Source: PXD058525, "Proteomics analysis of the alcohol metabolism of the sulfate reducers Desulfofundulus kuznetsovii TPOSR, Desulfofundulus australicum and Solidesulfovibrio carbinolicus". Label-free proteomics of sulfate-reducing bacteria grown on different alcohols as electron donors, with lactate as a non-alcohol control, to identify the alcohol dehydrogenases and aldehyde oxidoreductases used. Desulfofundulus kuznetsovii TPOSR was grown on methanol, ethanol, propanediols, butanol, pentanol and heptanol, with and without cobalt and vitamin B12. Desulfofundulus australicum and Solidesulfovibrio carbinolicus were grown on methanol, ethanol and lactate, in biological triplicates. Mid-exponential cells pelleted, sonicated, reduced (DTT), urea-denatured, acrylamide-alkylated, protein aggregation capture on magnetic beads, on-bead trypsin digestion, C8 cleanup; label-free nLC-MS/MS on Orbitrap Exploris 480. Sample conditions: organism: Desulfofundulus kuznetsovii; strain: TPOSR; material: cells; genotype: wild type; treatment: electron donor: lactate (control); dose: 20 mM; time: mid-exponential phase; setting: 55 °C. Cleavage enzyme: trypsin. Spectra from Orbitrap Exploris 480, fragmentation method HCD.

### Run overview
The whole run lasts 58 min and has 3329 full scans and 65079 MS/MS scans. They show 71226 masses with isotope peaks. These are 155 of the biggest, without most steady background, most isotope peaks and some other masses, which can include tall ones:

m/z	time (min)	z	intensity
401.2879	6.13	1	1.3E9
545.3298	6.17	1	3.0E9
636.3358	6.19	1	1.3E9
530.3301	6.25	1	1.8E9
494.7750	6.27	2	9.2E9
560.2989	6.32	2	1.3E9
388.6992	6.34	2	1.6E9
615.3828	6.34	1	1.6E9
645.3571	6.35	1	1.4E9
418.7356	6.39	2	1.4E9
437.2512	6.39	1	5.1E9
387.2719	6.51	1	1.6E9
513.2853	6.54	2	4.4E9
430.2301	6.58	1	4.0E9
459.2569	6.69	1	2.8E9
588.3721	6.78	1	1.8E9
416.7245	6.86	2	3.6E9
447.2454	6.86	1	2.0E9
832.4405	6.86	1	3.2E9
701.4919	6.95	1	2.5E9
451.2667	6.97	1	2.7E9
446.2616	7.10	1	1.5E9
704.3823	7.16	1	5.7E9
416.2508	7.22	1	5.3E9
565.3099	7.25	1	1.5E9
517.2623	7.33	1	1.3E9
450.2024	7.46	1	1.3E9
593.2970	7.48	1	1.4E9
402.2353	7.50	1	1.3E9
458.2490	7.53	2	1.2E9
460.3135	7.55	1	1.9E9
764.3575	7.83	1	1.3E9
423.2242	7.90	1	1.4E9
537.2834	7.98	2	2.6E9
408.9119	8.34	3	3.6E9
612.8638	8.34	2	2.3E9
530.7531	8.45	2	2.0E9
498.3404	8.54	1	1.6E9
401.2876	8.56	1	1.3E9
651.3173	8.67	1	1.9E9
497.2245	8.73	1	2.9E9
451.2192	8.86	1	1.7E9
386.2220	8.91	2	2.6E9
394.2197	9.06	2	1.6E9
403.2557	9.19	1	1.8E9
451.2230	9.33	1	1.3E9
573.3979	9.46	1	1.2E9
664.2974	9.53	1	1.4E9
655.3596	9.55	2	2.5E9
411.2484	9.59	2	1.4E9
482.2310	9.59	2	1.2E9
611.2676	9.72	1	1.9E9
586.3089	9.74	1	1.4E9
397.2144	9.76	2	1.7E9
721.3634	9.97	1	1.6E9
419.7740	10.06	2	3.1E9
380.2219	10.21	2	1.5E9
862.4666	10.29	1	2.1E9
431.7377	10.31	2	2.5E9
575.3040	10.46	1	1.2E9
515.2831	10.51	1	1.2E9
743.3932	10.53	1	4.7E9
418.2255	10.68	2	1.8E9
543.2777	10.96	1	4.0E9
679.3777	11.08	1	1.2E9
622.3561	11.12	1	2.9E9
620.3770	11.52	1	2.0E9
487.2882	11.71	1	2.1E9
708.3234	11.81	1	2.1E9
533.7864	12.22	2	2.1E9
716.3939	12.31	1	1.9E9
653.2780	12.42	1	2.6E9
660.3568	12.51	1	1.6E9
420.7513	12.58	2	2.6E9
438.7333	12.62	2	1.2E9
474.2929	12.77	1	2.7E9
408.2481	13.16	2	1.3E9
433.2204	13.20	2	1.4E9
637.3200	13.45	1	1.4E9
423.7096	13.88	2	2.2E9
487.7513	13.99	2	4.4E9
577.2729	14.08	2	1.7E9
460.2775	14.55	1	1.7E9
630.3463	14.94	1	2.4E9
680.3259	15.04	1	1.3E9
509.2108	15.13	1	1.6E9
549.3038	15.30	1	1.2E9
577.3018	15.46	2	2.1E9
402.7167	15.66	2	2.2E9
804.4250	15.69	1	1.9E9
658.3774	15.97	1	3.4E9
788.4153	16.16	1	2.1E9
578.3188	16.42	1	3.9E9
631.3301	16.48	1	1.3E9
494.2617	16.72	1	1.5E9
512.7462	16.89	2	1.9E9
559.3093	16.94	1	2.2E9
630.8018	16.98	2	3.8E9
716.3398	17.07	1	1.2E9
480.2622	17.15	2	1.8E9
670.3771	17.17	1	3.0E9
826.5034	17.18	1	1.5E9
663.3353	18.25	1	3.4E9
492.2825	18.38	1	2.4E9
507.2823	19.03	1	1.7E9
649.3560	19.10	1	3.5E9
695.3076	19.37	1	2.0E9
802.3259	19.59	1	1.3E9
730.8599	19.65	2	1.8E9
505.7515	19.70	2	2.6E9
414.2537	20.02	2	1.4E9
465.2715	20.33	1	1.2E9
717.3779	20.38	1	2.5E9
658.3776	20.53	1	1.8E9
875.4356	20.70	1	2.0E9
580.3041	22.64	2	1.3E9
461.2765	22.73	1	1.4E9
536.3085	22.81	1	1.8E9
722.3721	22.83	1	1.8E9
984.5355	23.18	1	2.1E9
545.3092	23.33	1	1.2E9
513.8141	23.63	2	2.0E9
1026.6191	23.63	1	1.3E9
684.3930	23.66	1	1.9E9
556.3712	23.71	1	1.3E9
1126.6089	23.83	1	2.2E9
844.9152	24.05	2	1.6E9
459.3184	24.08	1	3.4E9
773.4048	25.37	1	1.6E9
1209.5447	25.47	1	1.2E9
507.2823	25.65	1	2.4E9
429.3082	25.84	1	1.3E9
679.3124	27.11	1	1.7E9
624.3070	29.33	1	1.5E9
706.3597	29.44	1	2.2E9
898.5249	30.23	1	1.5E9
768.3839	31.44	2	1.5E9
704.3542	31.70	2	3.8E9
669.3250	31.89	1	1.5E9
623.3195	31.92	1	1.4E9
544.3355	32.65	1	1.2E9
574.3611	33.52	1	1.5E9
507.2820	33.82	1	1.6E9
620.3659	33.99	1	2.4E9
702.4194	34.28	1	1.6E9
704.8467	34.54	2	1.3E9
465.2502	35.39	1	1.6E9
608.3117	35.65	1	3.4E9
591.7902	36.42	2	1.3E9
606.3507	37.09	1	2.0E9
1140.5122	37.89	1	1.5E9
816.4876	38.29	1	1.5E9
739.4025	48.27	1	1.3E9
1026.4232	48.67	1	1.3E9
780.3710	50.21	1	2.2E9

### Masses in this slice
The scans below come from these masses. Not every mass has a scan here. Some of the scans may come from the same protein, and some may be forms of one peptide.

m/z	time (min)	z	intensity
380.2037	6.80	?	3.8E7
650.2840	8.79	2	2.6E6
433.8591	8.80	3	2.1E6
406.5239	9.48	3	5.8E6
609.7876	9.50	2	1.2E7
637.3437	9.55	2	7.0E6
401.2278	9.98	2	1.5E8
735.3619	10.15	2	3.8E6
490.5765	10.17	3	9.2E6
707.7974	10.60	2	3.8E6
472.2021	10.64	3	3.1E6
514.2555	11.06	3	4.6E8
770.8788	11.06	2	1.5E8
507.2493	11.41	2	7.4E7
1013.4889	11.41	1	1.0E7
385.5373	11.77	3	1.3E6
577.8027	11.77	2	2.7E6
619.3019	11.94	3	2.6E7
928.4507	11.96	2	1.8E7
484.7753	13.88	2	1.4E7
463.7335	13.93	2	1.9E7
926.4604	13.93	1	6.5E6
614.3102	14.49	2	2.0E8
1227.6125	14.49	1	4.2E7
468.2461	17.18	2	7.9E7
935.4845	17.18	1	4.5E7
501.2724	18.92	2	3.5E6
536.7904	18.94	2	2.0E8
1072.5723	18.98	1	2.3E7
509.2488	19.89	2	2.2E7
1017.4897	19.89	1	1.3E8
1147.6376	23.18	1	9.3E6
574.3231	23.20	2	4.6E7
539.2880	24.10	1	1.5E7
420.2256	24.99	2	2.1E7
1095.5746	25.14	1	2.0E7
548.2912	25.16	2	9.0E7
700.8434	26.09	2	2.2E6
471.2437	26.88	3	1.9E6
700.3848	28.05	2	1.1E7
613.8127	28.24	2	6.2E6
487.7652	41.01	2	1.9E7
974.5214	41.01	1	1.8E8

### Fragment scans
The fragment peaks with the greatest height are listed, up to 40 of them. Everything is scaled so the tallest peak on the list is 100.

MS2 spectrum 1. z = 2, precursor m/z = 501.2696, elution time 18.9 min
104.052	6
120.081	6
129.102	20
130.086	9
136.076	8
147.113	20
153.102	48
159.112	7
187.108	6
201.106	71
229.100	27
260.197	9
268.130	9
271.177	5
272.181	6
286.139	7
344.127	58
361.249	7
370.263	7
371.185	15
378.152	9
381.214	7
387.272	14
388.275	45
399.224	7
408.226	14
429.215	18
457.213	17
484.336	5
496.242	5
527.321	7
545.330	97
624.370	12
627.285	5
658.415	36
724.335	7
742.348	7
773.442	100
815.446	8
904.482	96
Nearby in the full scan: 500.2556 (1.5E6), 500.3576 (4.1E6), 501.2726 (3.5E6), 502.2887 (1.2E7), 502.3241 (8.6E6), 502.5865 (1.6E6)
Peak identities: 147.113 = y1; 260.197 = y2; 361.249 = y3; 545.330 = y5; 658.415 = y6; 773.442 = y7; 904.482 = y8; 229.100 = b2; 344.127 = b3; 457.213 = b4; 742.348 = b7; 129.102 = y1-H2O; 130.086 = y1-NH3; 527.321 = y5-H2O; 724.335 = b7-H2O; 201.106 = a2; 429.215 = a4; 268.130 = int(PST-H2O); 286.139 = int(PST); 399.224 = int(IPST); 104.052 = imm M
Top hit: PMDIPSTIK - almost certain

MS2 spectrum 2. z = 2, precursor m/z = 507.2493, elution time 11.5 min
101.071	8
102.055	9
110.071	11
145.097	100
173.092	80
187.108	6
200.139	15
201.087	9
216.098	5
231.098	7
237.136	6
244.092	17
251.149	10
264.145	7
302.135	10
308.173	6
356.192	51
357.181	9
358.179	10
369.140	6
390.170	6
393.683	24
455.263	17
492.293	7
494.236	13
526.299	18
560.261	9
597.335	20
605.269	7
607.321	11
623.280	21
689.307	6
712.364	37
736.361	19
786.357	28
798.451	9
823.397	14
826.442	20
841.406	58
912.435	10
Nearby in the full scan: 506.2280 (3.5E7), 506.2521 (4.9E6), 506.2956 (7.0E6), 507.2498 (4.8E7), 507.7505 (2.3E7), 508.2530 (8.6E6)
Peak identities: 356.192 = y3; 455.263 = y4; 526.299 = y5; 597.335 = y6; 712.364 = y7; 841.406 = y8; 912.435 = y9; 173.092 = b2; 302.135 = b3; 823.397 = y8-H2O; 145.097 = a2; 201.087 = int(AE); 237.136 = int(VH); 251.149 = int(HL); 308.173 = int(AVH); 102.055 = imm E; 110.071 = imm H
Top hit: TAEDAAVHLS - almost certain

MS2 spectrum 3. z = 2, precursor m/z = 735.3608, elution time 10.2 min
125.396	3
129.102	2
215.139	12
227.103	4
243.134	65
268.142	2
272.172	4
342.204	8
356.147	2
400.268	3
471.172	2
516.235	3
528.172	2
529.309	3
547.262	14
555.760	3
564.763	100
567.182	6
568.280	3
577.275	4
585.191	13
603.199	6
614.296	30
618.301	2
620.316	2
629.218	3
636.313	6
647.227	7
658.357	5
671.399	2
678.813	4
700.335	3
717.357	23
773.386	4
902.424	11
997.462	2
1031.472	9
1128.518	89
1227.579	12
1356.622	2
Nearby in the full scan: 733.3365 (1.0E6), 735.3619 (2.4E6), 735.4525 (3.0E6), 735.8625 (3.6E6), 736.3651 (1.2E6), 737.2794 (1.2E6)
Peak identities: 272.172 = y2; 400.268 = y3; 529.309 = y4; 658.357 = y5; 773.386 = y6; 902.424 = y7; 1031.472 = y8; 516.235 = y8^2; 1128.518 = y9; 564.763 = y9^2; 1227.579 = y10; 614.296 = y10^2; 1356.622 = y11; 678.813 = y11^2; 243.134 = b2; 342.204 = b3; 555.760 = y9-H2O^2; 215.139 = a2; 227.103 = int(PE); 356.147 = int(PEE); 471.172 = int(PEED)
Top hit: IEVPEEDEEKPR - almost certain

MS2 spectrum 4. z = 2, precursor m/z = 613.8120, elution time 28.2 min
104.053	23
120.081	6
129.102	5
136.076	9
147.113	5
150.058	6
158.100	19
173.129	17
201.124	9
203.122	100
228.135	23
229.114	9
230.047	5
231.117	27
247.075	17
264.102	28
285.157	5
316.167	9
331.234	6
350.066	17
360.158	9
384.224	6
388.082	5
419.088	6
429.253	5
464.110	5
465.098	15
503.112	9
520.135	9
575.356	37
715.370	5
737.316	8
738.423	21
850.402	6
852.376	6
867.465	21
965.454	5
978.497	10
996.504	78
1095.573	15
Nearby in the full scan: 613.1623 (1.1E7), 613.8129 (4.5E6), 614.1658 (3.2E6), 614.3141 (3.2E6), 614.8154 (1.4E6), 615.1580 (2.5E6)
Peak identities: 147.113 = y1; 331.234 = y3; 575.356 = y5; 738.423 = y6; 867.465 = y7; 996.504 = y8; 1095.573 = y9; 231.117 = b2; 360.158 = b3; 129.102 = y1-H2O; 978.497 = y8-H2O; 203.122 = a2; 316.167 = int(PFA); 429.253 = int(PFAI); 104.053 = imm M; 120.081 = imm F; 136.076 = imm Y
Top hit: MVEEYPFAIK - almost certain

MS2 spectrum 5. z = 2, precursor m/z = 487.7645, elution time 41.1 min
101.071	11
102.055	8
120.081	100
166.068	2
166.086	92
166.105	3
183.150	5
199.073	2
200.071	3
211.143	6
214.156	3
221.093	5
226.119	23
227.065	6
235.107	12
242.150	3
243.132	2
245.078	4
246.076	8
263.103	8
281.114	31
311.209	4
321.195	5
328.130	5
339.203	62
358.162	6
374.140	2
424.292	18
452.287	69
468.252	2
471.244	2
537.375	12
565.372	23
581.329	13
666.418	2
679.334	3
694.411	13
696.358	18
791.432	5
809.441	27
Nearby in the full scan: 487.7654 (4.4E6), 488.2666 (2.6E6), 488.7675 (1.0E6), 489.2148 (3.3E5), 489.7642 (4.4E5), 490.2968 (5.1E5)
Peak identities: 166.086 = y1; 281.114 = y2; 211.143 = b2; 339.203 = b3; 452.287 = b4; 565.372 = b5; 694.411 = b6; 809.441 = b7; 263.103 = y2-H2O; 321.195 = b3-H2O; 791.432 = b7-H2O; 183.150 = a2; 311.209 = a3; 424.292 = a4; 537.375 = a5; 666.418 = a6; 214.156 = int(QI-CO); 226.119 = int(PQ); 227.065 = int(ED-H2O); 242.150 = int(QI); 243.132 = int(IE); 245.078 = int(ED); 358.162 = int(IED); 471.244 = int(IIED); 581.329 = int(PQIIE); 696.358 = int(PQIIED); 101.071 = imm Q; 102.055 = imm E; 120.081 = imm F
Top hit: IPQIIEDF - almost certain

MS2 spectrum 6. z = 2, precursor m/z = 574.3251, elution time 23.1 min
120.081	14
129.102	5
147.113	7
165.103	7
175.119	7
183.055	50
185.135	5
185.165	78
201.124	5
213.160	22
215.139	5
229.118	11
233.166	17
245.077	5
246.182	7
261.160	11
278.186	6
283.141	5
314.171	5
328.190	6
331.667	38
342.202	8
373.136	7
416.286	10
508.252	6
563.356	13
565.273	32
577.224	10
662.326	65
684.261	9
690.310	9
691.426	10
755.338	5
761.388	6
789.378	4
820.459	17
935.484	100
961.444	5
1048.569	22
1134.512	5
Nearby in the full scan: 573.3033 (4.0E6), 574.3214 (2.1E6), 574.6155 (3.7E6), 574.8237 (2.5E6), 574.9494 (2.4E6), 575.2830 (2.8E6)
Peak identities: 147.113 = y1; 246.182 = y2; 416.286 = y4; 563.356 = y5; 820.459 = y7; 935.484 = y8; 1048.569 = y9; 213.160 = b2; 328.190 = b3; 789.378 = b7; 129.102 = y1-H2O; 185.165 = a2; 761.388 = a7; 201.124 = int(LD-CO); 229.118 = int(LD); 245.077 = int(DE); 373.136 = int(DEQ); 120.081 = imm F
Top hit: VLDEQFGIVK - almost certain

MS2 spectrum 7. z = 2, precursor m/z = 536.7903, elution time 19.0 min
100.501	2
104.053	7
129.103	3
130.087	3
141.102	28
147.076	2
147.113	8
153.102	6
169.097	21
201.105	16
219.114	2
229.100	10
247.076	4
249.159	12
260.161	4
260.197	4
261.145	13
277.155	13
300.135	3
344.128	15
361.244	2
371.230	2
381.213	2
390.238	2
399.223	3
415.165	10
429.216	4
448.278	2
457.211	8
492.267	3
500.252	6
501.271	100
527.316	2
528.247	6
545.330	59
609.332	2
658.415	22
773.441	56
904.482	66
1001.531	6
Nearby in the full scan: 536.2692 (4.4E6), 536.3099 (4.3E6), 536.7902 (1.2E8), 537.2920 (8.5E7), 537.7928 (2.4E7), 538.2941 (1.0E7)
Against scan 1, this peptide measures about 71.04 Da heavier. The two peak together, so the shorter may have broken off the longer in the ion source. Shared peaks include scan 1's y1, y2, y3, y5, y6, y7 and y8. Moved by the same mass: that scan's b2 to 300.135 (b3 here), b3 to 415.165 (b4 here), b4 to 528.247 (b5 here).
Peak identities: 147.113 = y1; 260.197 = y2; 361.244 = y3; 448.278 = y4; 545.330 = y5; 658.415 = y6; 773.441 = y7; 904.482 = y8; 1001.531 = y9; 501.271 = y9^2; 169.097 = b2; 300.135 = b3; 415.165 = b4; 528.247 = b5; 129.103 = y1-H2O; 130.087 = y1-NH3; 527.316 = y5-H2O; 492.267 = y9-H2O^2; 141.102 = a2; 500.252 = a5; 201.105 = int(PM-CO); 229.100 = int(PM); 247.076 = int(MD); 344.128 = int(PMD); 399.223 = int(IPST); 457.211 = int(PMDI); 104.053 = imm M
Top hit: APMDIPSTIK - almost certain

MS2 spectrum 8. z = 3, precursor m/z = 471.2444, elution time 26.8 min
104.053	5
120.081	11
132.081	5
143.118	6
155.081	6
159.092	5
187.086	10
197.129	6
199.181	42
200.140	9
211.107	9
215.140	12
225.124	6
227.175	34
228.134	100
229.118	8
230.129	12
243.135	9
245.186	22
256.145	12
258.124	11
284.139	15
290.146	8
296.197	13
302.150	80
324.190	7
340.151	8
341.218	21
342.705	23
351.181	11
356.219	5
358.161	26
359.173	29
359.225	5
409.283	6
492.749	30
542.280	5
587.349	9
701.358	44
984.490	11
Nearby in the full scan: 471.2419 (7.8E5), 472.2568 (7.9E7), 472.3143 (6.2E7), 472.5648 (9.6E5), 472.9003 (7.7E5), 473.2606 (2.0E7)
Peak identities: 290.146 = y2; 701.358 = y6; 351.181 = y6^2; 984.490 = y8; 492.749 = y8^2; 542.280 = y9^2; 258.124 = b2; 230.129 = a2; 159.092 = imm W
Top hit: AWAVPWPAKDDR - highly likely

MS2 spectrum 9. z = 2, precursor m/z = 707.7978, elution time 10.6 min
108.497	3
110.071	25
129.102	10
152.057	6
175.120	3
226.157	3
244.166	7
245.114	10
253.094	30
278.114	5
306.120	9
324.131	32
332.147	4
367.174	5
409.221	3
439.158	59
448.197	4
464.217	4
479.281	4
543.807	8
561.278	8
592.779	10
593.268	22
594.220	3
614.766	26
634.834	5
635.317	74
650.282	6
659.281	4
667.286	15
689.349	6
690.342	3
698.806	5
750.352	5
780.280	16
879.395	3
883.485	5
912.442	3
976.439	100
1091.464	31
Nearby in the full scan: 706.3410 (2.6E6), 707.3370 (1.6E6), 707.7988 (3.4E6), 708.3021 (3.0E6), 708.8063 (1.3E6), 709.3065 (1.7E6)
Peak identities: 175.120 = y1; 409.221 = y3; 635.317 = y5; 750.352 = y6; 879.395 = y7; 976.439 = y8; 1091.464 = y9; 614.766 = y10^2; 650.282 = y11^2; 324.131 = b3; 439.158 = b4; 780.280 = b7; 306.120 = b3-H2O; 253.094 = int(HD); 110.071 = imm H
Top hit: DAHDPEDPEFSR - almost certain

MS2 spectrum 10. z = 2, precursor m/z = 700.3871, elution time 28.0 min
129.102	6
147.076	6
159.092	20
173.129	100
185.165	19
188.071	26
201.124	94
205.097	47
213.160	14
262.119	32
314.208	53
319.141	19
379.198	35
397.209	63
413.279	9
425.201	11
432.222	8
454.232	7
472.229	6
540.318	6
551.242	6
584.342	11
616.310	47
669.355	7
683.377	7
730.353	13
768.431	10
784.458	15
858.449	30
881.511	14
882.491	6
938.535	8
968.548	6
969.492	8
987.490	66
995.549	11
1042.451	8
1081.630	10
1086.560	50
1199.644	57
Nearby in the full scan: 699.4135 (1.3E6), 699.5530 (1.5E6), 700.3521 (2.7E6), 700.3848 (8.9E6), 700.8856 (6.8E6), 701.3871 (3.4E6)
Peak identities: 205.097 = y1; 262.119 = y2; 319.141 = y3; 432.222 = y4; 616.310 = y6; 730.353 = y7; 858.449 = y8; 987.490 = y9; 1086.560 = y10; 1199.644 = y11; 201.124 = b2; 314.208 = b3; 413.279 = b4; 784.458 = b7; 881.511 = b8; 968.548 = b9; 1081.630 = b10; 173.129 = a2; 185.165 = int(VL-CO); 213.160 = int(VL); 159.092 = imm W
Top hit: TVLVEKNPSLGGW - almost certain

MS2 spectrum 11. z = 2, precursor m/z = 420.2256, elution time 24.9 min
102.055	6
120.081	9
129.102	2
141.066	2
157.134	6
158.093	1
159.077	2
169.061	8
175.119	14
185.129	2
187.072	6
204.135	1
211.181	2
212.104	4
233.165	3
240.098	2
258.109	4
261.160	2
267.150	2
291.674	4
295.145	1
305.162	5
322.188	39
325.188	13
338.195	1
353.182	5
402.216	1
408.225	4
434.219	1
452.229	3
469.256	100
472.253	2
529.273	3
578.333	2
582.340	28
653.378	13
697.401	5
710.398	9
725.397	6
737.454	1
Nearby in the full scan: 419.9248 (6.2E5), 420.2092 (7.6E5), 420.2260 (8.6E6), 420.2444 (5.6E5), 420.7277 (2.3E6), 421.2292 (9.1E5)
Peak identities: 175.119 = y1; 322.188 = y2; 469.256 = y3; 582.340 = y4; 291.674 = y4^2; 653.378 = y5; 710.398 = y6; 187.072 = b2; 258.109 = b3; 158.093 = y1-NH3; 305.162 = y2-NH3; 452.229 = y3-NH3; 169.061 = b2-H2O; 240.098 = b3-H2O; 353.182 = b4-H2O; 102.055 = a1; 159.077 = a2; 157.134 = int(AL-CO); 185.129 = int(AL); 233.165 = int(LF-CO); 261.160 = int(LF); 267.150 = int(FF-CO); 295.145 = int(FF); 120.081 = imm F
Top hit: EGALFFR - highly likely

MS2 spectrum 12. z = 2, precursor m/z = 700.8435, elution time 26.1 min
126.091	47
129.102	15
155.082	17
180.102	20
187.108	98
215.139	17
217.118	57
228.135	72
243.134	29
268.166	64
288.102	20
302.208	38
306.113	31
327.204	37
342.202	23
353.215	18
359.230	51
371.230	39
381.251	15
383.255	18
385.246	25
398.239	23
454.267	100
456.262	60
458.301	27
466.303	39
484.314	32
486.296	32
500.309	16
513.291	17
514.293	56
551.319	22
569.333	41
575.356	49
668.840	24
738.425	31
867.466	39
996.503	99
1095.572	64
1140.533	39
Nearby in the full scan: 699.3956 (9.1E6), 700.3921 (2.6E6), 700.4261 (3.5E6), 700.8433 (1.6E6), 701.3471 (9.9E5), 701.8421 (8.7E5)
Against scan 4, the neutral mass is about 174.06 Da heavier. Recurring here: that scan's y5, y6, y7, y8 and y9.
Peak identities: 575.356 = y5; 738.425 = y6; 867.466 = y7; 996.503 = y8; 1095.572 = y9; 306.113 = b3; 129.102 = y1-H2O; 288.102 = b3-H2O; 668.840 = p-CH4SO^2
Top hit: ASM(+15.99)VEEYPFAIK - highly likely

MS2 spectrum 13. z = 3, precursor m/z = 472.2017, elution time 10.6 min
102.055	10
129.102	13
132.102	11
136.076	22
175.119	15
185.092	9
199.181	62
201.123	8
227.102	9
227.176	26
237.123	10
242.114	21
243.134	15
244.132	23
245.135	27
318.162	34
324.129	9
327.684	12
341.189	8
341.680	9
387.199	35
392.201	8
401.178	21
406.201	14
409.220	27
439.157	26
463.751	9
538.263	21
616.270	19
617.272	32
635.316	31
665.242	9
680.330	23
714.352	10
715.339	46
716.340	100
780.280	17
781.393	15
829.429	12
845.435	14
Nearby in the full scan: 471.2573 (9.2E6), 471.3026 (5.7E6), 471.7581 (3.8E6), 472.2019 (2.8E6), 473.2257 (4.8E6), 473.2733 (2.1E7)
The same neutral mass as scan 9, at another charge and at about the same time. The peaks in common include that scan's b3, b4, b7, y1, y3 and y5.
Peak identities: 175.119 = y1; 409.220 = y3; 538.263 = y4; 635.316 = y5; 318.162 = y5^2; 324.129 = b3; 439.157 = b4; 780.280 = b7; 102.055 = imm E
Top hit: DAHDPEDPEFSR - almost certain

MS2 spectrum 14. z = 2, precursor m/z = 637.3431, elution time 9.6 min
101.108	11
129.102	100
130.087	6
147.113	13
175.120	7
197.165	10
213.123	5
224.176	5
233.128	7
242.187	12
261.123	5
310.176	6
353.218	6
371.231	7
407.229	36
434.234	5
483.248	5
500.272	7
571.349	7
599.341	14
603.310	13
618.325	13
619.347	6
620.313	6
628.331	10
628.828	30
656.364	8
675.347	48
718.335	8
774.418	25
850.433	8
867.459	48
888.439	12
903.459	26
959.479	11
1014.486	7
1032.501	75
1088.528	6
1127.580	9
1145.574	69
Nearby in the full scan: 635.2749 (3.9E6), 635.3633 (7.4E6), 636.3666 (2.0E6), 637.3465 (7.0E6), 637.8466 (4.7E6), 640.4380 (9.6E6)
Peak identities: 147.113 = y1; 310.176 = y2; 407.229 = y3; 618.325 = y5; 675.347 = y6; 774.418 = y7; 903.459 = y8; 1032.501 = y9; 242.187 = b2; 371.231 = b3; 500.272 = b4; 599.341 = b5; 656.364 = b6; 867.459 = b8; 434.234 = b8^2; 1127.580 = b10; 129.102 = y1-H2O; 130.087 = y1-NH3; 1014.486 = y9-H2O; 224.176 = b2-H2O; 353.218 = b3-H2O; 483.248 = b4-NH3; 850.433 = b8-NH3; 101.108 = a1; 571.349 = a5; 628.828 = p-NH3^2; 233.128 = int(PY-CO); 261.123 = int(PY)
Top hit: KLEEVGPNPYK - almost certain

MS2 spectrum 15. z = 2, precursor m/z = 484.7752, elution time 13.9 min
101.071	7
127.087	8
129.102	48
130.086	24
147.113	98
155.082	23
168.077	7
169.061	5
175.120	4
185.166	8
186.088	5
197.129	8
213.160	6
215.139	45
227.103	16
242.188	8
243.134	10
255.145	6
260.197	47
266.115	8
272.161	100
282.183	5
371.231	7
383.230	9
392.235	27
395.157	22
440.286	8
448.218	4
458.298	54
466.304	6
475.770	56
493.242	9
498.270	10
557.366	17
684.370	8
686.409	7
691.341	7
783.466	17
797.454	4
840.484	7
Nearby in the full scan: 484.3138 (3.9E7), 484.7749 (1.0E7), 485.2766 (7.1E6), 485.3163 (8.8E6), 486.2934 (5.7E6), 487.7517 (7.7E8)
Peak identities: 147.113 = y1; 260.197 = y2; 458.298 = y4; 557.366 = y5; 686.409 = y6; 783.466 = y7; 392.235 = y7^2; 840.484 = y8; 186.088 = b2; 129.102 = y1-H2O; 130.086 = y1-NH3; 242.188 = y2-H2O; 440.286 = y4-H2O; 383.230 = y7-H2O^2; 168.077 = b2-H2O; 169.061 = b2-NH3; 266.115 = b3-NH3; 395.157 = b4-NH3; 493.242 = b5-H2O; 691.341 = b7-H2O; 101.071 = a1; 255.145 = a3; 475.770 = p-H2O^2; 127.087 = int(GP-CO); 155.082 = int(GP); 197.129 = int(VP); 215.139 = int(TL); 227.103 = int(PE)
Top hit: QGPEVPTLK - almost certain

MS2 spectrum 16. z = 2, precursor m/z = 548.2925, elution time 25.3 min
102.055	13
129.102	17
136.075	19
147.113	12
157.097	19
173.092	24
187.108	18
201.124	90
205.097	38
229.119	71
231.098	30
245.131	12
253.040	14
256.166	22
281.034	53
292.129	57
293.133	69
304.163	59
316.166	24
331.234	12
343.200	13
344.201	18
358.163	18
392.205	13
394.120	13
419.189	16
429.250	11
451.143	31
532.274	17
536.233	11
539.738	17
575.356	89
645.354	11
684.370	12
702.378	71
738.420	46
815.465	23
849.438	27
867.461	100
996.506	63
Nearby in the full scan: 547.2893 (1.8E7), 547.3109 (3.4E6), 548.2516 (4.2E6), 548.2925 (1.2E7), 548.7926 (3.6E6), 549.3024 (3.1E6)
Compared with scan 4, this peptide measures about 131.04 Da lighter. The peaks in common include that scan's y1, y3, y5, y6, y7 and y8. Moved by the same mass: that scan's b3 to 229.119 (b2 here).
Peak identities: 147.113 = y1; 331.234 = y3; 575.356 = y5; 738.420 = y6; 867.461 = y7; 996.506 = y8; 229.119 = b2; 358.163 = b3; 129.102 = y1-H2O; 201.124 = a2; 245.131 = int(PF); 316.166 = int(PFA); 429.250 = int(PFAI); 102.055 = imm E; 136.075 = imm Y
Top hit: VEEYPFAIK - almost certain

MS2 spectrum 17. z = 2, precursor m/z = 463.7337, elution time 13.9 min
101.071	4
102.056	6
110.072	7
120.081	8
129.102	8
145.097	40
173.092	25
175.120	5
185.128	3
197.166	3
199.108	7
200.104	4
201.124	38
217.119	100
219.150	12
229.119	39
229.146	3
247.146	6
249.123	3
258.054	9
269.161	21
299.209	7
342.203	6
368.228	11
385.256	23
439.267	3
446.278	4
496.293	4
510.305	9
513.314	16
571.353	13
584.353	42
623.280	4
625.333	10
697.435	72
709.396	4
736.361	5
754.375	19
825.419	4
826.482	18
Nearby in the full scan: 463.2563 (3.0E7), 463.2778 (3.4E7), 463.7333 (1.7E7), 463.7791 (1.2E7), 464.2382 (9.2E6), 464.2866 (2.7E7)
Against scan 2, the neutral mass is about 87.03 Da lighter. The peaks in common include scan 2's b2. Shifted by that mass: scan 2's y3 to 269.161 (y2 here), y4 to 368.228 (y3 here), y5 to 439.267 (y4 here), y6 to 510.305 (y5 here), y7 to 625.333 (y6 here).
Peak identities: 269.161 = y2; 368.228 = y3; 439.267 = y4; 510.305 = y5; 625.333 = y6; 754.375 = y7; 825.419 = y8; 173.092 = b2; 736.361 = y7-H2O; 145.097 = a2; 102.056 = imm E; 110.072 = imm H
Top hit: TAEDAAVHL - almost certain

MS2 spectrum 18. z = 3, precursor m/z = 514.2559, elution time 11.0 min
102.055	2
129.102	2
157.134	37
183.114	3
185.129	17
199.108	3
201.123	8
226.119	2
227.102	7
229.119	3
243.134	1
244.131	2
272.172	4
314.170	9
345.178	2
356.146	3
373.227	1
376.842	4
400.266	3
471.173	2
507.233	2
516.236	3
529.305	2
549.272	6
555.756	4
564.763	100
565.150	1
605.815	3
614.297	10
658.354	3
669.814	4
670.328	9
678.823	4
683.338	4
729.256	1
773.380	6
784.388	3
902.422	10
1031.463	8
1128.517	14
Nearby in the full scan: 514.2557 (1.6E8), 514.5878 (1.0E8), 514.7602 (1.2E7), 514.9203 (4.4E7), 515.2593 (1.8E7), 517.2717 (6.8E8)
Against scan 3, the neutral mass is about 71.04 Da heavier. The peaks in common include that scan's y6, y7, y8, y8^2, y9, y9^2, y10^2 and y11^2. Moved by the same mass: that scan's b2 to 314.170 (b3 here).
Peak identities: 272.172 = y2; 400.266 = y3; 529.305 = y4; 658.354 = y5; 773.380 = y6; 902.422 = y7; 1031.463 = y8; 516.236 = y8^2; 1128.517 = y9; 564.763 = y9^2; 614.297 = y10^2; 678.823 = y11^2; 185.129 = b2; 314.170 = b3; 507.233 = y8-H2O^2; 555.756 = y9-H2O^2; 669.814 = y11-H2O^2; 157.134 = a2; 199.108 = int(PE-CO); 201.123 = int(EV-CO); 227.102 = int(PE); 229.119 = int(EV); 243.134 = int(IE); 356.146 = int(PEE); 471.173 = int(PEED); 729.256 = int(PEEDEE); 102.055 = imm E
Top hit: AIEVPEEDEEKPR - almost certain

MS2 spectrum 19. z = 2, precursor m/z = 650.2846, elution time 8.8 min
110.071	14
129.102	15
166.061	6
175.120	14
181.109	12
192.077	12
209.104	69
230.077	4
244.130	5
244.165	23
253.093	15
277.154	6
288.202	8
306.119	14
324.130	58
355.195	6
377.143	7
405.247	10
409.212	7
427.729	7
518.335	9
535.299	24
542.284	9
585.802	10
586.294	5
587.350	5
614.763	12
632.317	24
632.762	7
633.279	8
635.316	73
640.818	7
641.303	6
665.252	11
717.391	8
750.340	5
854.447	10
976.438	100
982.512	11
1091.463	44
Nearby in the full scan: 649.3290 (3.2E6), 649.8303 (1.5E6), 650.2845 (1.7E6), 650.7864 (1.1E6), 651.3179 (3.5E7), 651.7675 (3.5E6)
Relative to scan 9, this peptide measures about 115.03 Da lighter. Shared peaks include scan 9's y1, y5, y6, y8, y9 and y10^2. Moved by the same mass: scan 9's b3 to 209.104 (b2 here), b4 to 324.130 (b3 here), b7 to 665.252 (b6 here).
Peak identities: 175.120 = y1; 635.316 = y5; 750.340 = y6; 976.438 = y8; 1091.463 = y9; 614.763 = y10^2; 209.104 = b2; 324.130 = b3; 665.252 = b6; 306.119 = b3-H2O; 181.109 = a2; 253.093 = int(HD); 110.071 = imm H
Top hit: AHDPEDPEFSR - almost certain

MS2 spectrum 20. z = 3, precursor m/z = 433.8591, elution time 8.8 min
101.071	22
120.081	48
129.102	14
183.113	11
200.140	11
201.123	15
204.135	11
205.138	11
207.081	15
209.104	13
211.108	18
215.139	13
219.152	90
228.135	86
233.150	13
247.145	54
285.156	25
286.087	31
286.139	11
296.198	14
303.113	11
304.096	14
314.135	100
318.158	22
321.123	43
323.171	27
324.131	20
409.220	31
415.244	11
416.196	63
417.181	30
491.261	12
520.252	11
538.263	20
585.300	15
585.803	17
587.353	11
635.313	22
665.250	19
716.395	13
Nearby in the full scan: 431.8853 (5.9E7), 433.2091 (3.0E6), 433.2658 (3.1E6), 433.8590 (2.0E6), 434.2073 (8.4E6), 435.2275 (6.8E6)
The same neutral mass as scan 19, at another charge and at about the same time. Recurring here: scan 19's b2, b3, b6 and y5.
Peak identities: 409.220 = y3; 538.263 = y4; 635.313 = y5; 318.158 = y5^2; 209.104 = b2; 324.131 = b3; 665.250 = b6; 520.252 = y4-H2O; 120.081 = imm F
Top hit: AHDPEDPEFSR - almost certain

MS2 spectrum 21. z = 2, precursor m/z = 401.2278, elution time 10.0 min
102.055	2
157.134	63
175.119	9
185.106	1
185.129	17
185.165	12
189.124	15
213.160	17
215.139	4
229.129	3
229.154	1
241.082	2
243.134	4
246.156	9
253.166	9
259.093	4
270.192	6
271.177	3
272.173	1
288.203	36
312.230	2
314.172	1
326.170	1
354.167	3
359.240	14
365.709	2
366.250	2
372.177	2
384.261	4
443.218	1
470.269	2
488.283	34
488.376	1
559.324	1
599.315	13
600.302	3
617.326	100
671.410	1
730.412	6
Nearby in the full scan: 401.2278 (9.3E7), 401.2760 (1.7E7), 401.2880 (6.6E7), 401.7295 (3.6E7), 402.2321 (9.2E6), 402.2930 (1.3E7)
Peak identities: 175.119 = y1; 288.203 = y2; 359.240 = y3; 488.283 = y4; 617.326 = y5; 730.412 = y6; 365.709 = y6^2; 185.129 = b2; 314.172 = b3; 443.218 = b4; 270.192 = y2-H2O; 271.177 = y2-NH3; 470.269 = y4-H2O; 599.315 = y5-H2O; 600.302 = y5-NH3; 157.134 = a2; 215.139 = int(LE-CO); 241.082 = int(EE-H2O); 243.134 = int(LE); 259.093 = int(EE); 354.167 = int(LEE-H2O); 372.177 = int(LEE); 102.055 = imm E
Top hit: ALEEALR - highly likely

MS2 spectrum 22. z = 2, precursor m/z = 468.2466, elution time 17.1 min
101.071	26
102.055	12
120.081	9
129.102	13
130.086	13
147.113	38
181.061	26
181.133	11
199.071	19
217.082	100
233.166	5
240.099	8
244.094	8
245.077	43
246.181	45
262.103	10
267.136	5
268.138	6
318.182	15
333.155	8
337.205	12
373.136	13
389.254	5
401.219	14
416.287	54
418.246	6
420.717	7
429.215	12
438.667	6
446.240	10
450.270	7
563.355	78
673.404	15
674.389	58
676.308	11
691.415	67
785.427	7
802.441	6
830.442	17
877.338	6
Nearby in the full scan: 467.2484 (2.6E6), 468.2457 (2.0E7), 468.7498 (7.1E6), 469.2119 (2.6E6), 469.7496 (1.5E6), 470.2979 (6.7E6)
Relative to scan 6, the neutral mass is about 212.16 Da lighter. The peaks in common include that scan's y1, y2, y4 and y5.
Peak identities: 147.113 = y1; 246.181 = y2; 416.287 = y4; 563.355 = y5; 691.415 = y6; 245.077 = b2; 373.136 = b3; 129.102 = y1-H2O; 130.086 = y1-NH3; 674.389 = y6-NH3; 802.441 = y7-H2O; 217.082 = a2; 318.182 = int(FGI); 333.155 = int(QFG); 446.240 = int(QFGI); 101.071 = imm Q; 102.055 = imm E; 120.081 = imm F
Top hit: DEQFGIVK - almost certain

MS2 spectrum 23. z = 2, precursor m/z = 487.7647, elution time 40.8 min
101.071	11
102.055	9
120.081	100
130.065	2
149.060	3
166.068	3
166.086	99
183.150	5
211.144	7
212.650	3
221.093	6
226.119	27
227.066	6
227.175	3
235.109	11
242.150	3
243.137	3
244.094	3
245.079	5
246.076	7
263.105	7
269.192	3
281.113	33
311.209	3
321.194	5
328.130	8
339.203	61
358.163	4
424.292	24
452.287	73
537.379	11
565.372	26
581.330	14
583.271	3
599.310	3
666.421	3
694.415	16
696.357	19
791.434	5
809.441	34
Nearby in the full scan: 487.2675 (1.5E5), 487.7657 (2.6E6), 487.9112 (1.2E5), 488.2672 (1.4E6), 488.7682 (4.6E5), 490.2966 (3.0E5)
Same precursor as scan 5 and at about the same time. The peaks in common include that scan's b2, b3, b4, b5, b6, b7, y1 and y2.
Peak identities: 166.086 = y1; 281.113 = y2; 211.144 = b2; 339.203 = b3; 452.287 = b4; 565.372 = b5; 694.415 = b6; 809.441 = b7; 263.105 = y2-H2O; 321.194 = b3-H2O; 791.434 = b7-H2O; 183.150 = a2; 311.209 = a3; 424.292 = a4; 537.379 = a5; 666.421 = a6; 226.119 = int(PQ); 227.066 = int(ED-H2O); 227.175 = int(II); 242.150 = int(QI); 243.137 = int(IE); 245.079 = int(ED); 358.163 = int(IED); 581.330 = int(PQIIE); 696.357 = int(PQIIED); 101.071 = imm Q; 102.055 = imm E; 120.081 = imm F
Top hit: IPQIIEDF - almost certain

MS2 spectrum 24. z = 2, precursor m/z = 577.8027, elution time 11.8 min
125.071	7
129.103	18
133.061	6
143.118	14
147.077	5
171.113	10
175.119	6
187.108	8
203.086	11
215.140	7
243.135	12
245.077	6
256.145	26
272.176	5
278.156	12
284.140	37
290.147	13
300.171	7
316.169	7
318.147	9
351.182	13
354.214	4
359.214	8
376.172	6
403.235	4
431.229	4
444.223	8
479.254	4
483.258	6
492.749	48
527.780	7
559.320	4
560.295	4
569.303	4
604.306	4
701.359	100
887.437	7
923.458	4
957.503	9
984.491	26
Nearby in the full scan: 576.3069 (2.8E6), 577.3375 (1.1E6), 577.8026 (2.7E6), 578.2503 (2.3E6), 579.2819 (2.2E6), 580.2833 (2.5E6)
Relative to scan 8, the neutral mass is about 257.12 Da lighter. The peaks in common include scan 8's y2, y6, y6^2, y8 and y8^2.
Peak identities: 175.119 = y1; 290.147 = y2; 604.306 = y5; 701.359 = y6; 351.182 = y6^2; 887.437 = y7; 444.223 = y7^2; 984.491 = y8; 492.749 = y8^2; 171.113 = b2; 143.118 = a2; 256.145 = int(PW-CO); 284.140 = int(PW)
Top hit: AVPWPAKDDR - almost certain

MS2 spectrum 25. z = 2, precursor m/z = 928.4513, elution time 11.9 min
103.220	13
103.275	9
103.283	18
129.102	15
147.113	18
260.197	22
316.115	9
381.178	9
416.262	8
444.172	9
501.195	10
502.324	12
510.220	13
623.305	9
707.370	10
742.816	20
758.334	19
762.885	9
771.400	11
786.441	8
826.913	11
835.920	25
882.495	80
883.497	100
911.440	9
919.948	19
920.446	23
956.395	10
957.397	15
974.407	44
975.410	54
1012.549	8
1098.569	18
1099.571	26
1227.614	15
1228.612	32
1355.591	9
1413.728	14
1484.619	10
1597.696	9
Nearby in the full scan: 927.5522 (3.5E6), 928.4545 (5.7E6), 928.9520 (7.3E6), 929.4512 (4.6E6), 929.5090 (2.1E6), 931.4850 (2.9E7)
Peak identities: 147.113 = y1; 260.197 = y2; 502.324 = y4; 882.495 = y8; 1098.569 = y10; 1227.614 = y11; 316.115 = b3; 444.172 = b4; 501.195 = b5; 758.334 = b7; 974.407 = b9; 129.102 = y1-H2O; 826.913 = y15-NH3^2; 956.395 = b9-H2O; 381.178 = int(PPAD); 510.220 = int(PPADE); 623.305 = int(PPADEI); 975.410 = b9 M+1
Top hit: ADEQGKESEPPADEIIK - almost certain

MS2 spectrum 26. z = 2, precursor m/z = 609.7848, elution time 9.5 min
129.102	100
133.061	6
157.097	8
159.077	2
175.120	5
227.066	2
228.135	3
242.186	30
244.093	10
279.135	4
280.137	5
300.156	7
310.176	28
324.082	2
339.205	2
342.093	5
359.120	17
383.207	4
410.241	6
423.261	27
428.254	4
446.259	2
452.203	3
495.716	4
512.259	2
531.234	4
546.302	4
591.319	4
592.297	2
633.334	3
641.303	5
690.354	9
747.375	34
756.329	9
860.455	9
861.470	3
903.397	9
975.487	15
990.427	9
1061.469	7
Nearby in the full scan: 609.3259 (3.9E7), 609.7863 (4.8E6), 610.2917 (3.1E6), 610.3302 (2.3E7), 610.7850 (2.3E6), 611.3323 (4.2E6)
Peak identities: 175.120 = y1; 512.259 = y4; 641.303 = y5; 756.329 = y6; 903.397 = y7; 452.203 = y7^2; 990.427 = y8; 495.716 = y8^2; 1061.469 = y9; 531.234 = y9^2; 157.097 = b2; 228.135 = b3; 129.102 = a2; 159.077 = int(AS)
Top hit: GVASFDEEAHR isolated at M+1 - almost certain

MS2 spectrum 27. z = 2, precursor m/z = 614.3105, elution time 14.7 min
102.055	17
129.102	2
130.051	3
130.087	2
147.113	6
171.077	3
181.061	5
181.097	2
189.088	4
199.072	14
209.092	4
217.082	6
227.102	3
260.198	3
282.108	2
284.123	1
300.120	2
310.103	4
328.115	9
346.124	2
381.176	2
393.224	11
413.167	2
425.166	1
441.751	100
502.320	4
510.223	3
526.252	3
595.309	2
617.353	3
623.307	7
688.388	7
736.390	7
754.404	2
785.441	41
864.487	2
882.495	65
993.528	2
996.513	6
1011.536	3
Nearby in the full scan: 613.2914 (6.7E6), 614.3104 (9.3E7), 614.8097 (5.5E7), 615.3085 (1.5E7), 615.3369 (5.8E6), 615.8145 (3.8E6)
Against scan 25, this peptide measures about 628.28 Da lighter. The peaks in common include that scan's y1, y2, y4 and y8. Shifted by that mass: scan 25's b9 to 346.124 (b3 here).
Peak identities: 147.113 = y1; 260.198 = y2; 502.320 = y4; 617.353 = y5; 688.388 = y6; 785.441 = y7; 393.224 = y7^2; 882.495 = y8; 441.751 = y8^2; 1011.536 = y9; 217.082 = b2; 346.124 = b3; 129.102 = y1-H2O; 130.087 = y1-NH3; 864.487 = y8-H2O; 993.528 = y9-H2O; 199.072 = b2-H2O; 328.115 = b3-H2O; 425.166 = b4-H2O; 102.055 = a1; 189.088 = a2; 209.092 = int(EP-H2O); 227.102 = int(EP); 284.123 = int(PAD); 381.176 = int(PPAD); 413.167 = int(PADE); 510.223 = int(PPADE); 526.252 = int(PADEI); 623.307 = int(PPADEI)
Top hit: ESEPPADEIIK - almost certain

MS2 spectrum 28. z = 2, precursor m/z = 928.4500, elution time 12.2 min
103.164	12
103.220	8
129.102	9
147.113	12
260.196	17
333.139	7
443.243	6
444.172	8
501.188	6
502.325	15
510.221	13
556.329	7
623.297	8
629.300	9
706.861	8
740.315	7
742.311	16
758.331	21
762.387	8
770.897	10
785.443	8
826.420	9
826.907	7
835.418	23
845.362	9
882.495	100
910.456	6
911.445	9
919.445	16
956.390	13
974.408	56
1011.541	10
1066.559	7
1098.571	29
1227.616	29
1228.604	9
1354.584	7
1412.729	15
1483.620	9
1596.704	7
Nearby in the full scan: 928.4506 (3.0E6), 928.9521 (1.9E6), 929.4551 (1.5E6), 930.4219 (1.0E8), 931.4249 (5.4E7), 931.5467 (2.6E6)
The same precursor as scan 25 and at about the same time. Shared peaks include scan 25's b7, b9, y1, y2, y4, y8, y10 and y11.
Peak identities: 147.113 = y1; 260.196 = y2; 502.325 = y4; 785.443 = y7; 882.495 = y8; 1011.541 = y9; 1098.571 = y10; 1227.616 = y11; 1412.729 = y13; 706.861 = y13^2; 770.897 = y14^2; 835.418 = y15^2; 444.172 = b4; 501.188 = b5; 758.331 = b7; 845.362 = b8; 974.408 = b9; 1354.584 = b13; 1483.620 = b14; 742.311 = b14^2; 1596.704 = b15; 129.102 = y1-H2O; 762.387 = y14-NH3^2; 826.420 = y15-H2O^2; 826.907 = y15-NH3^2; 740.315 = b7-H2O; 956.390 = b9-H2O; 919.445 = p-H2O^2; 510.221 = int(PPADE)
Top hit: ADEQGKESEPPADEIIK - almost certain

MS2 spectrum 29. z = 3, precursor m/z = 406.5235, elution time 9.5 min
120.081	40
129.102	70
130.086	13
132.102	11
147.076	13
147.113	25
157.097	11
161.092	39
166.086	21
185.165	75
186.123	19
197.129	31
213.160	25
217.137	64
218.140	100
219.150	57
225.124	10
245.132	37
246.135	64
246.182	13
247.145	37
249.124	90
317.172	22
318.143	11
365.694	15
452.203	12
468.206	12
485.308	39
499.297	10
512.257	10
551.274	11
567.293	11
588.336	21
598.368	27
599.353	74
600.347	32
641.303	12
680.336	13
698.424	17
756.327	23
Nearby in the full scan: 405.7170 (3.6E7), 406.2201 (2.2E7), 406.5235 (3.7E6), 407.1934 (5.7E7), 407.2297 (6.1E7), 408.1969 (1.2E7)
Peak identities: 512.257 = y4; 641.303 = y5; 756.327 = y6; 452.203 = y7^2; 157.097 = b2; 129.102 = a2; 120.081 = imm F
Top hit: GVASFDEEAHR - highly likely

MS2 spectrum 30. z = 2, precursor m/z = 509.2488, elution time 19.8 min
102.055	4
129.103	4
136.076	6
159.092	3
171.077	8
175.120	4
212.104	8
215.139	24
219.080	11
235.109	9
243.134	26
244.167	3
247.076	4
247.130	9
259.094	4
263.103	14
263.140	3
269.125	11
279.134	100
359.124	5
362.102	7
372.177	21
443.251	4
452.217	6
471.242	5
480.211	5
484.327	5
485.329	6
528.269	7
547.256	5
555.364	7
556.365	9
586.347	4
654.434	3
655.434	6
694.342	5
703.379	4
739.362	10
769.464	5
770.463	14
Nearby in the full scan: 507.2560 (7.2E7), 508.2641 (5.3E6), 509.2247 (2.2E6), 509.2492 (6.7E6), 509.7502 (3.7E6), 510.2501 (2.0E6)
Peak identities: 279.134 = y2; 547.256 = y5; 243.134 = b2; 372.177 = b3; 471.242 = b4; 528.269 = b5; 739.362 = b7; 215.139 = a2; 443.251 = a4; 212.104 = int(PN); 259.094 = int(EE); 269.125 = int(GPN); 102.055 = imm E; 136.076 = imm Y
Top hit: LEEVGPNPY - almost certain

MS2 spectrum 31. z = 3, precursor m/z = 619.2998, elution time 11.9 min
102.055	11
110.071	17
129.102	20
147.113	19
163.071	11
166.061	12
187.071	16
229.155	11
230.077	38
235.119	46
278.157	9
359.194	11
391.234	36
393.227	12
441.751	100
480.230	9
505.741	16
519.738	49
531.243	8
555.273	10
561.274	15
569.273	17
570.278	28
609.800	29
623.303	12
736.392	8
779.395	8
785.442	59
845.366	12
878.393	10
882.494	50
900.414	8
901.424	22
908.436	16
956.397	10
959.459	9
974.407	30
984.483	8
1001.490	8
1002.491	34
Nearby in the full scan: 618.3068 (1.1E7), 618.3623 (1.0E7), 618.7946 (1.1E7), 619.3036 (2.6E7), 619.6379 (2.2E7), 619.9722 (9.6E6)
Same neutral mass as scan 28, at another charge and at about the same time. The peaks in common include scan 28's b8, b9, y1, y7 and y8.
Peak identities: 147.113 = y1; 785.442 = y7; 393.227 = y7^2; 882.494 = y8; 441.751 = y8^2; 187.071 = b2; 845.366 = b8; 974.407 = b9; 129.102 = y1-H2O; 956.397 = b9-H2O; 623.303 = int(PPADEI); 102.055 = imm E
Top hit: ADEQGKESEPPADEIIK - highly likely

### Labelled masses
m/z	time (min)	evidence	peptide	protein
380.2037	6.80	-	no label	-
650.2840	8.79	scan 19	AHDPEDPEFSR	Nicotinamidase/pyrazinamidase (A0A1M6DL03)
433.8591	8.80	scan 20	AHDPEDPEFSR	Nicotinamidase/pyrazinamidase (A0A1M6DL03)
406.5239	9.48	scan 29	GVASFDEEAHR	Nicotinamidase/pyrazinamidase (A0A1M6DL03)
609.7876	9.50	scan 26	GVASFDEEAHR isolated at M+1	Nicotinamidase/pyrazinamidase (A0A1M6DL03)
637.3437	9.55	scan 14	KLEEVGPNPYK	a variant or close relative of Putative adenylylsulfate reductase-associated electron transfer protein QmoB (A0A1M6L585)
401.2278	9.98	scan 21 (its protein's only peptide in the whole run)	ALEEALR	Electron transfer flavoprotein small subunit (A0A1M4UM17) (rests on one peptide)
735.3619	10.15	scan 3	IEVPEEDEEKPR	Putative adenylylsulfate reductase-associated electron transfer protein QmoB (A0A1M6L585)
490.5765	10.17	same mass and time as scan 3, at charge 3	IEVPEEDEEKPR	Putative adenylylsulfate reductase-associated electron transfer protein QmoB (A0A1M6L585)
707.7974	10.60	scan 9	DAHDPEDPEFSR	Nicotinamidase/pyrazinamidase (A0A1M6DL03)
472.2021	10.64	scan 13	DAHDPEDPEFSR	Nicotinamidase/pyrazinamidase (A0A1M6DL03)
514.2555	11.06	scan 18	AIEVPEEDEEKPR	Putative adenylylsulfate reductase-associated electron transfer protein QmoB (A0A1M6L585)
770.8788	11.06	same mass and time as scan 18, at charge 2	AIEVPEEDEEKPR	Putative adenylylsulfate reductase-associated electron transfer protein QmoB (A0A1M6L585)
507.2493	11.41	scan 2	TAEDAAVHLS	Glyceraldehyde-3-phosphate dehydrogenase (A0A1M4S9V8)
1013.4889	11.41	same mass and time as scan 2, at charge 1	TAEDAAVHLS	Glyceraldehyde-3-phosphate dehydrogenase (A0A1M4S9V8)
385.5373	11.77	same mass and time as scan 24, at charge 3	AVPWPAKDDR	aroE
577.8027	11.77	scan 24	AVPWPAKDDR	aroE
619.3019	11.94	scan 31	ADEQGKESEPPADEIIK	Putative adenylylsulfate reductase-associated electron transfer protein QmoB (A0A1M6L585)
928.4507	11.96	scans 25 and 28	ADEQGKESEPPADEIIK	Putative adenylylsulfate reductase-associated electron transfer protein QmoB (A0A1M6L585)
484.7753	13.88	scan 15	QGPEVPTLK	Putative adenylylsulfate reductase-associated electron transfer protein QmoB (A0A1M6L585)
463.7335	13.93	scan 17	TAEDAAVHL	Glyceraldehyde-3-phosphate dehydrogenase (A0A1M4S9V8)
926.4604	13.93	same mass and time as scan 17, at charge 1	TAEDAAVHL	Glyceraldehyde-3-phosphate dehydrogenase (A0A1M4S9V8)
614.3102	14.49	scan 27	ESEPPADEIIK	Putative adenylylsulfate reductase-associated electron transfer protein QmoB (A0A1M6L585)
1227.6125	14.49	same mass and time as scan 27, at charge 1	ESEPPADEIIK	Putative adenylylsulfate reductase-associated electron transfer protein QmoB (A0A1M6L585)
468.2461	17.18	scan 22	DEQFGIVK	Glyceraldehyde-3-phosphate dehydrogenase (A0A1M4S9V8)
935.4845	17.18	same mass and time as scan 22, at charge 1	DEQFGIVK	Glyceraldehyde-3-phosphate dehydrogenase (A0A1M4S9V8)
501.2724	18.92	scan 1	PMDIPSTIK	Putative adenylylsulfate reductase-associated electron transfer protein QmoB (A0A1M6L585)
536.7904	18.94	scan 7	APMDIPSTIK	Putative adenylylsulfate reductase-associated electron transfer protein QmoB (A0A1M6L585)
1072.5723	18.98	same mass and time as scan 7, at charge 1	APMDIPSTIK	Putative adenylylsulfate reductase-associated electron transfer protein QmoB (A0A1M6L585)
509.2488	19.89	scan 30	LEEVGPNPY	Putative adenylylsulfate reductase-associated electron transfer protein QmoB (A0A1M6L585)
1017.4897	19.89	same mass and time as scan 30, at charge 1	LEEVGPNPY	Putative adenylylsulfate reductase-associated electron transfer protein QmoB (A0A1M6L585)
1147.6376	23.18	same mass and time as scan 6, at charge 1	VLDEQFGIVK	Glyceraldehyde-3-phosphate dehydrogenase (A0A1M4S9V8)
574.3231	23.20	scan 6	VLDEQFGIVK	Glyceraldehyde-3-phosphate dehydrogenase (A0A1M4S9V8)
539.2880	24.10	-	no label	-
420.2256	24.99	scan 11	EGALFFR	Putative adenylylsulfate reductase-associated electron transfer protein QmoB (A0A1M6L585)
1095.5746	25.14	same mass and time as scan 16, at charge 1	VEEYPFAIK	Nicotinamidase/pyrazinamidase (A0A1M6DL03)
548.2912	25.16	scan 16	VEEYPFAIK	Nicotinamidase/pyrazinamidase (A0A1M6DL03)
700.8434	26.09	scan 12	ASM(+15.99)VEEYPFAIK	Nicotinamidase/pyrazinamidase (A0A1M6DL03)
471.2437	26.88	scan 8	AWAVPWPAKDDR	aroE
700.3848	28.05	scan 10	TVLVEKNPSLGGW	Putative adenylylsulfate reductase-associated electron transfer protein QmoB (A0A1M6L585)
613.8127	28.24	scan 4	MVEEYPFAIK	Nicotinamidase/pyrazinamidase (A0A1M6DL03)
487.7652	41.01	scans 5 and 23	IPQIIEDF	Putative adenylylsulfate reductase-associated electron transfer protein QmoB (A0A1M6L585)
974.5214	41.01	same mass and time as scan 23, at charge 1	IPQIIEDF	Putative adenylylsulfate reductase-associated electron transfer protein QmoB (A0A1M6L585)

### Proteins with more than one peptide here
- Scans 1, 3, 5, 7, 10, 11, 14, 15, 18, 23, 25, 27, 28, 30 and 31: 12 peptides of Putative adenylylsulfate reductase-associated electron transfer protein QmoB (SAMN02745219_03060, A0A1M6L585, Desulfofundulus thermosubterraneus) or of its close relatives.
- Scans 2, 6, 17 and 22: 4 peptides of Glyceraldehyde-3-phosphate dehydrogenase (SAMN02745218_00047, A0A1M4S9V8, Desulfofundulus australicus). These scans cover residues 110-119 and 171-180 of its 343 residues.
- Scans 4, 9, 12, 13, 16, 19, 20, 26 and 29: 6 peptides of Nicotinamidase/pyrazinamidase (SAMN02745219_00961, A0A1M6DL03, Desulfofundulus thermosubterraneus). These scans cover residues 54-65, 84-95 and 152-162 of its 177 residues.
- Scans 8 and 24: 2 peptides of Shikimate dehydrogenase (NADP(+)) (aroE, A0A1M6GF23, Desulfofundulus thermosubterraneus). These scans cover residues 179-190 of its 318 residues.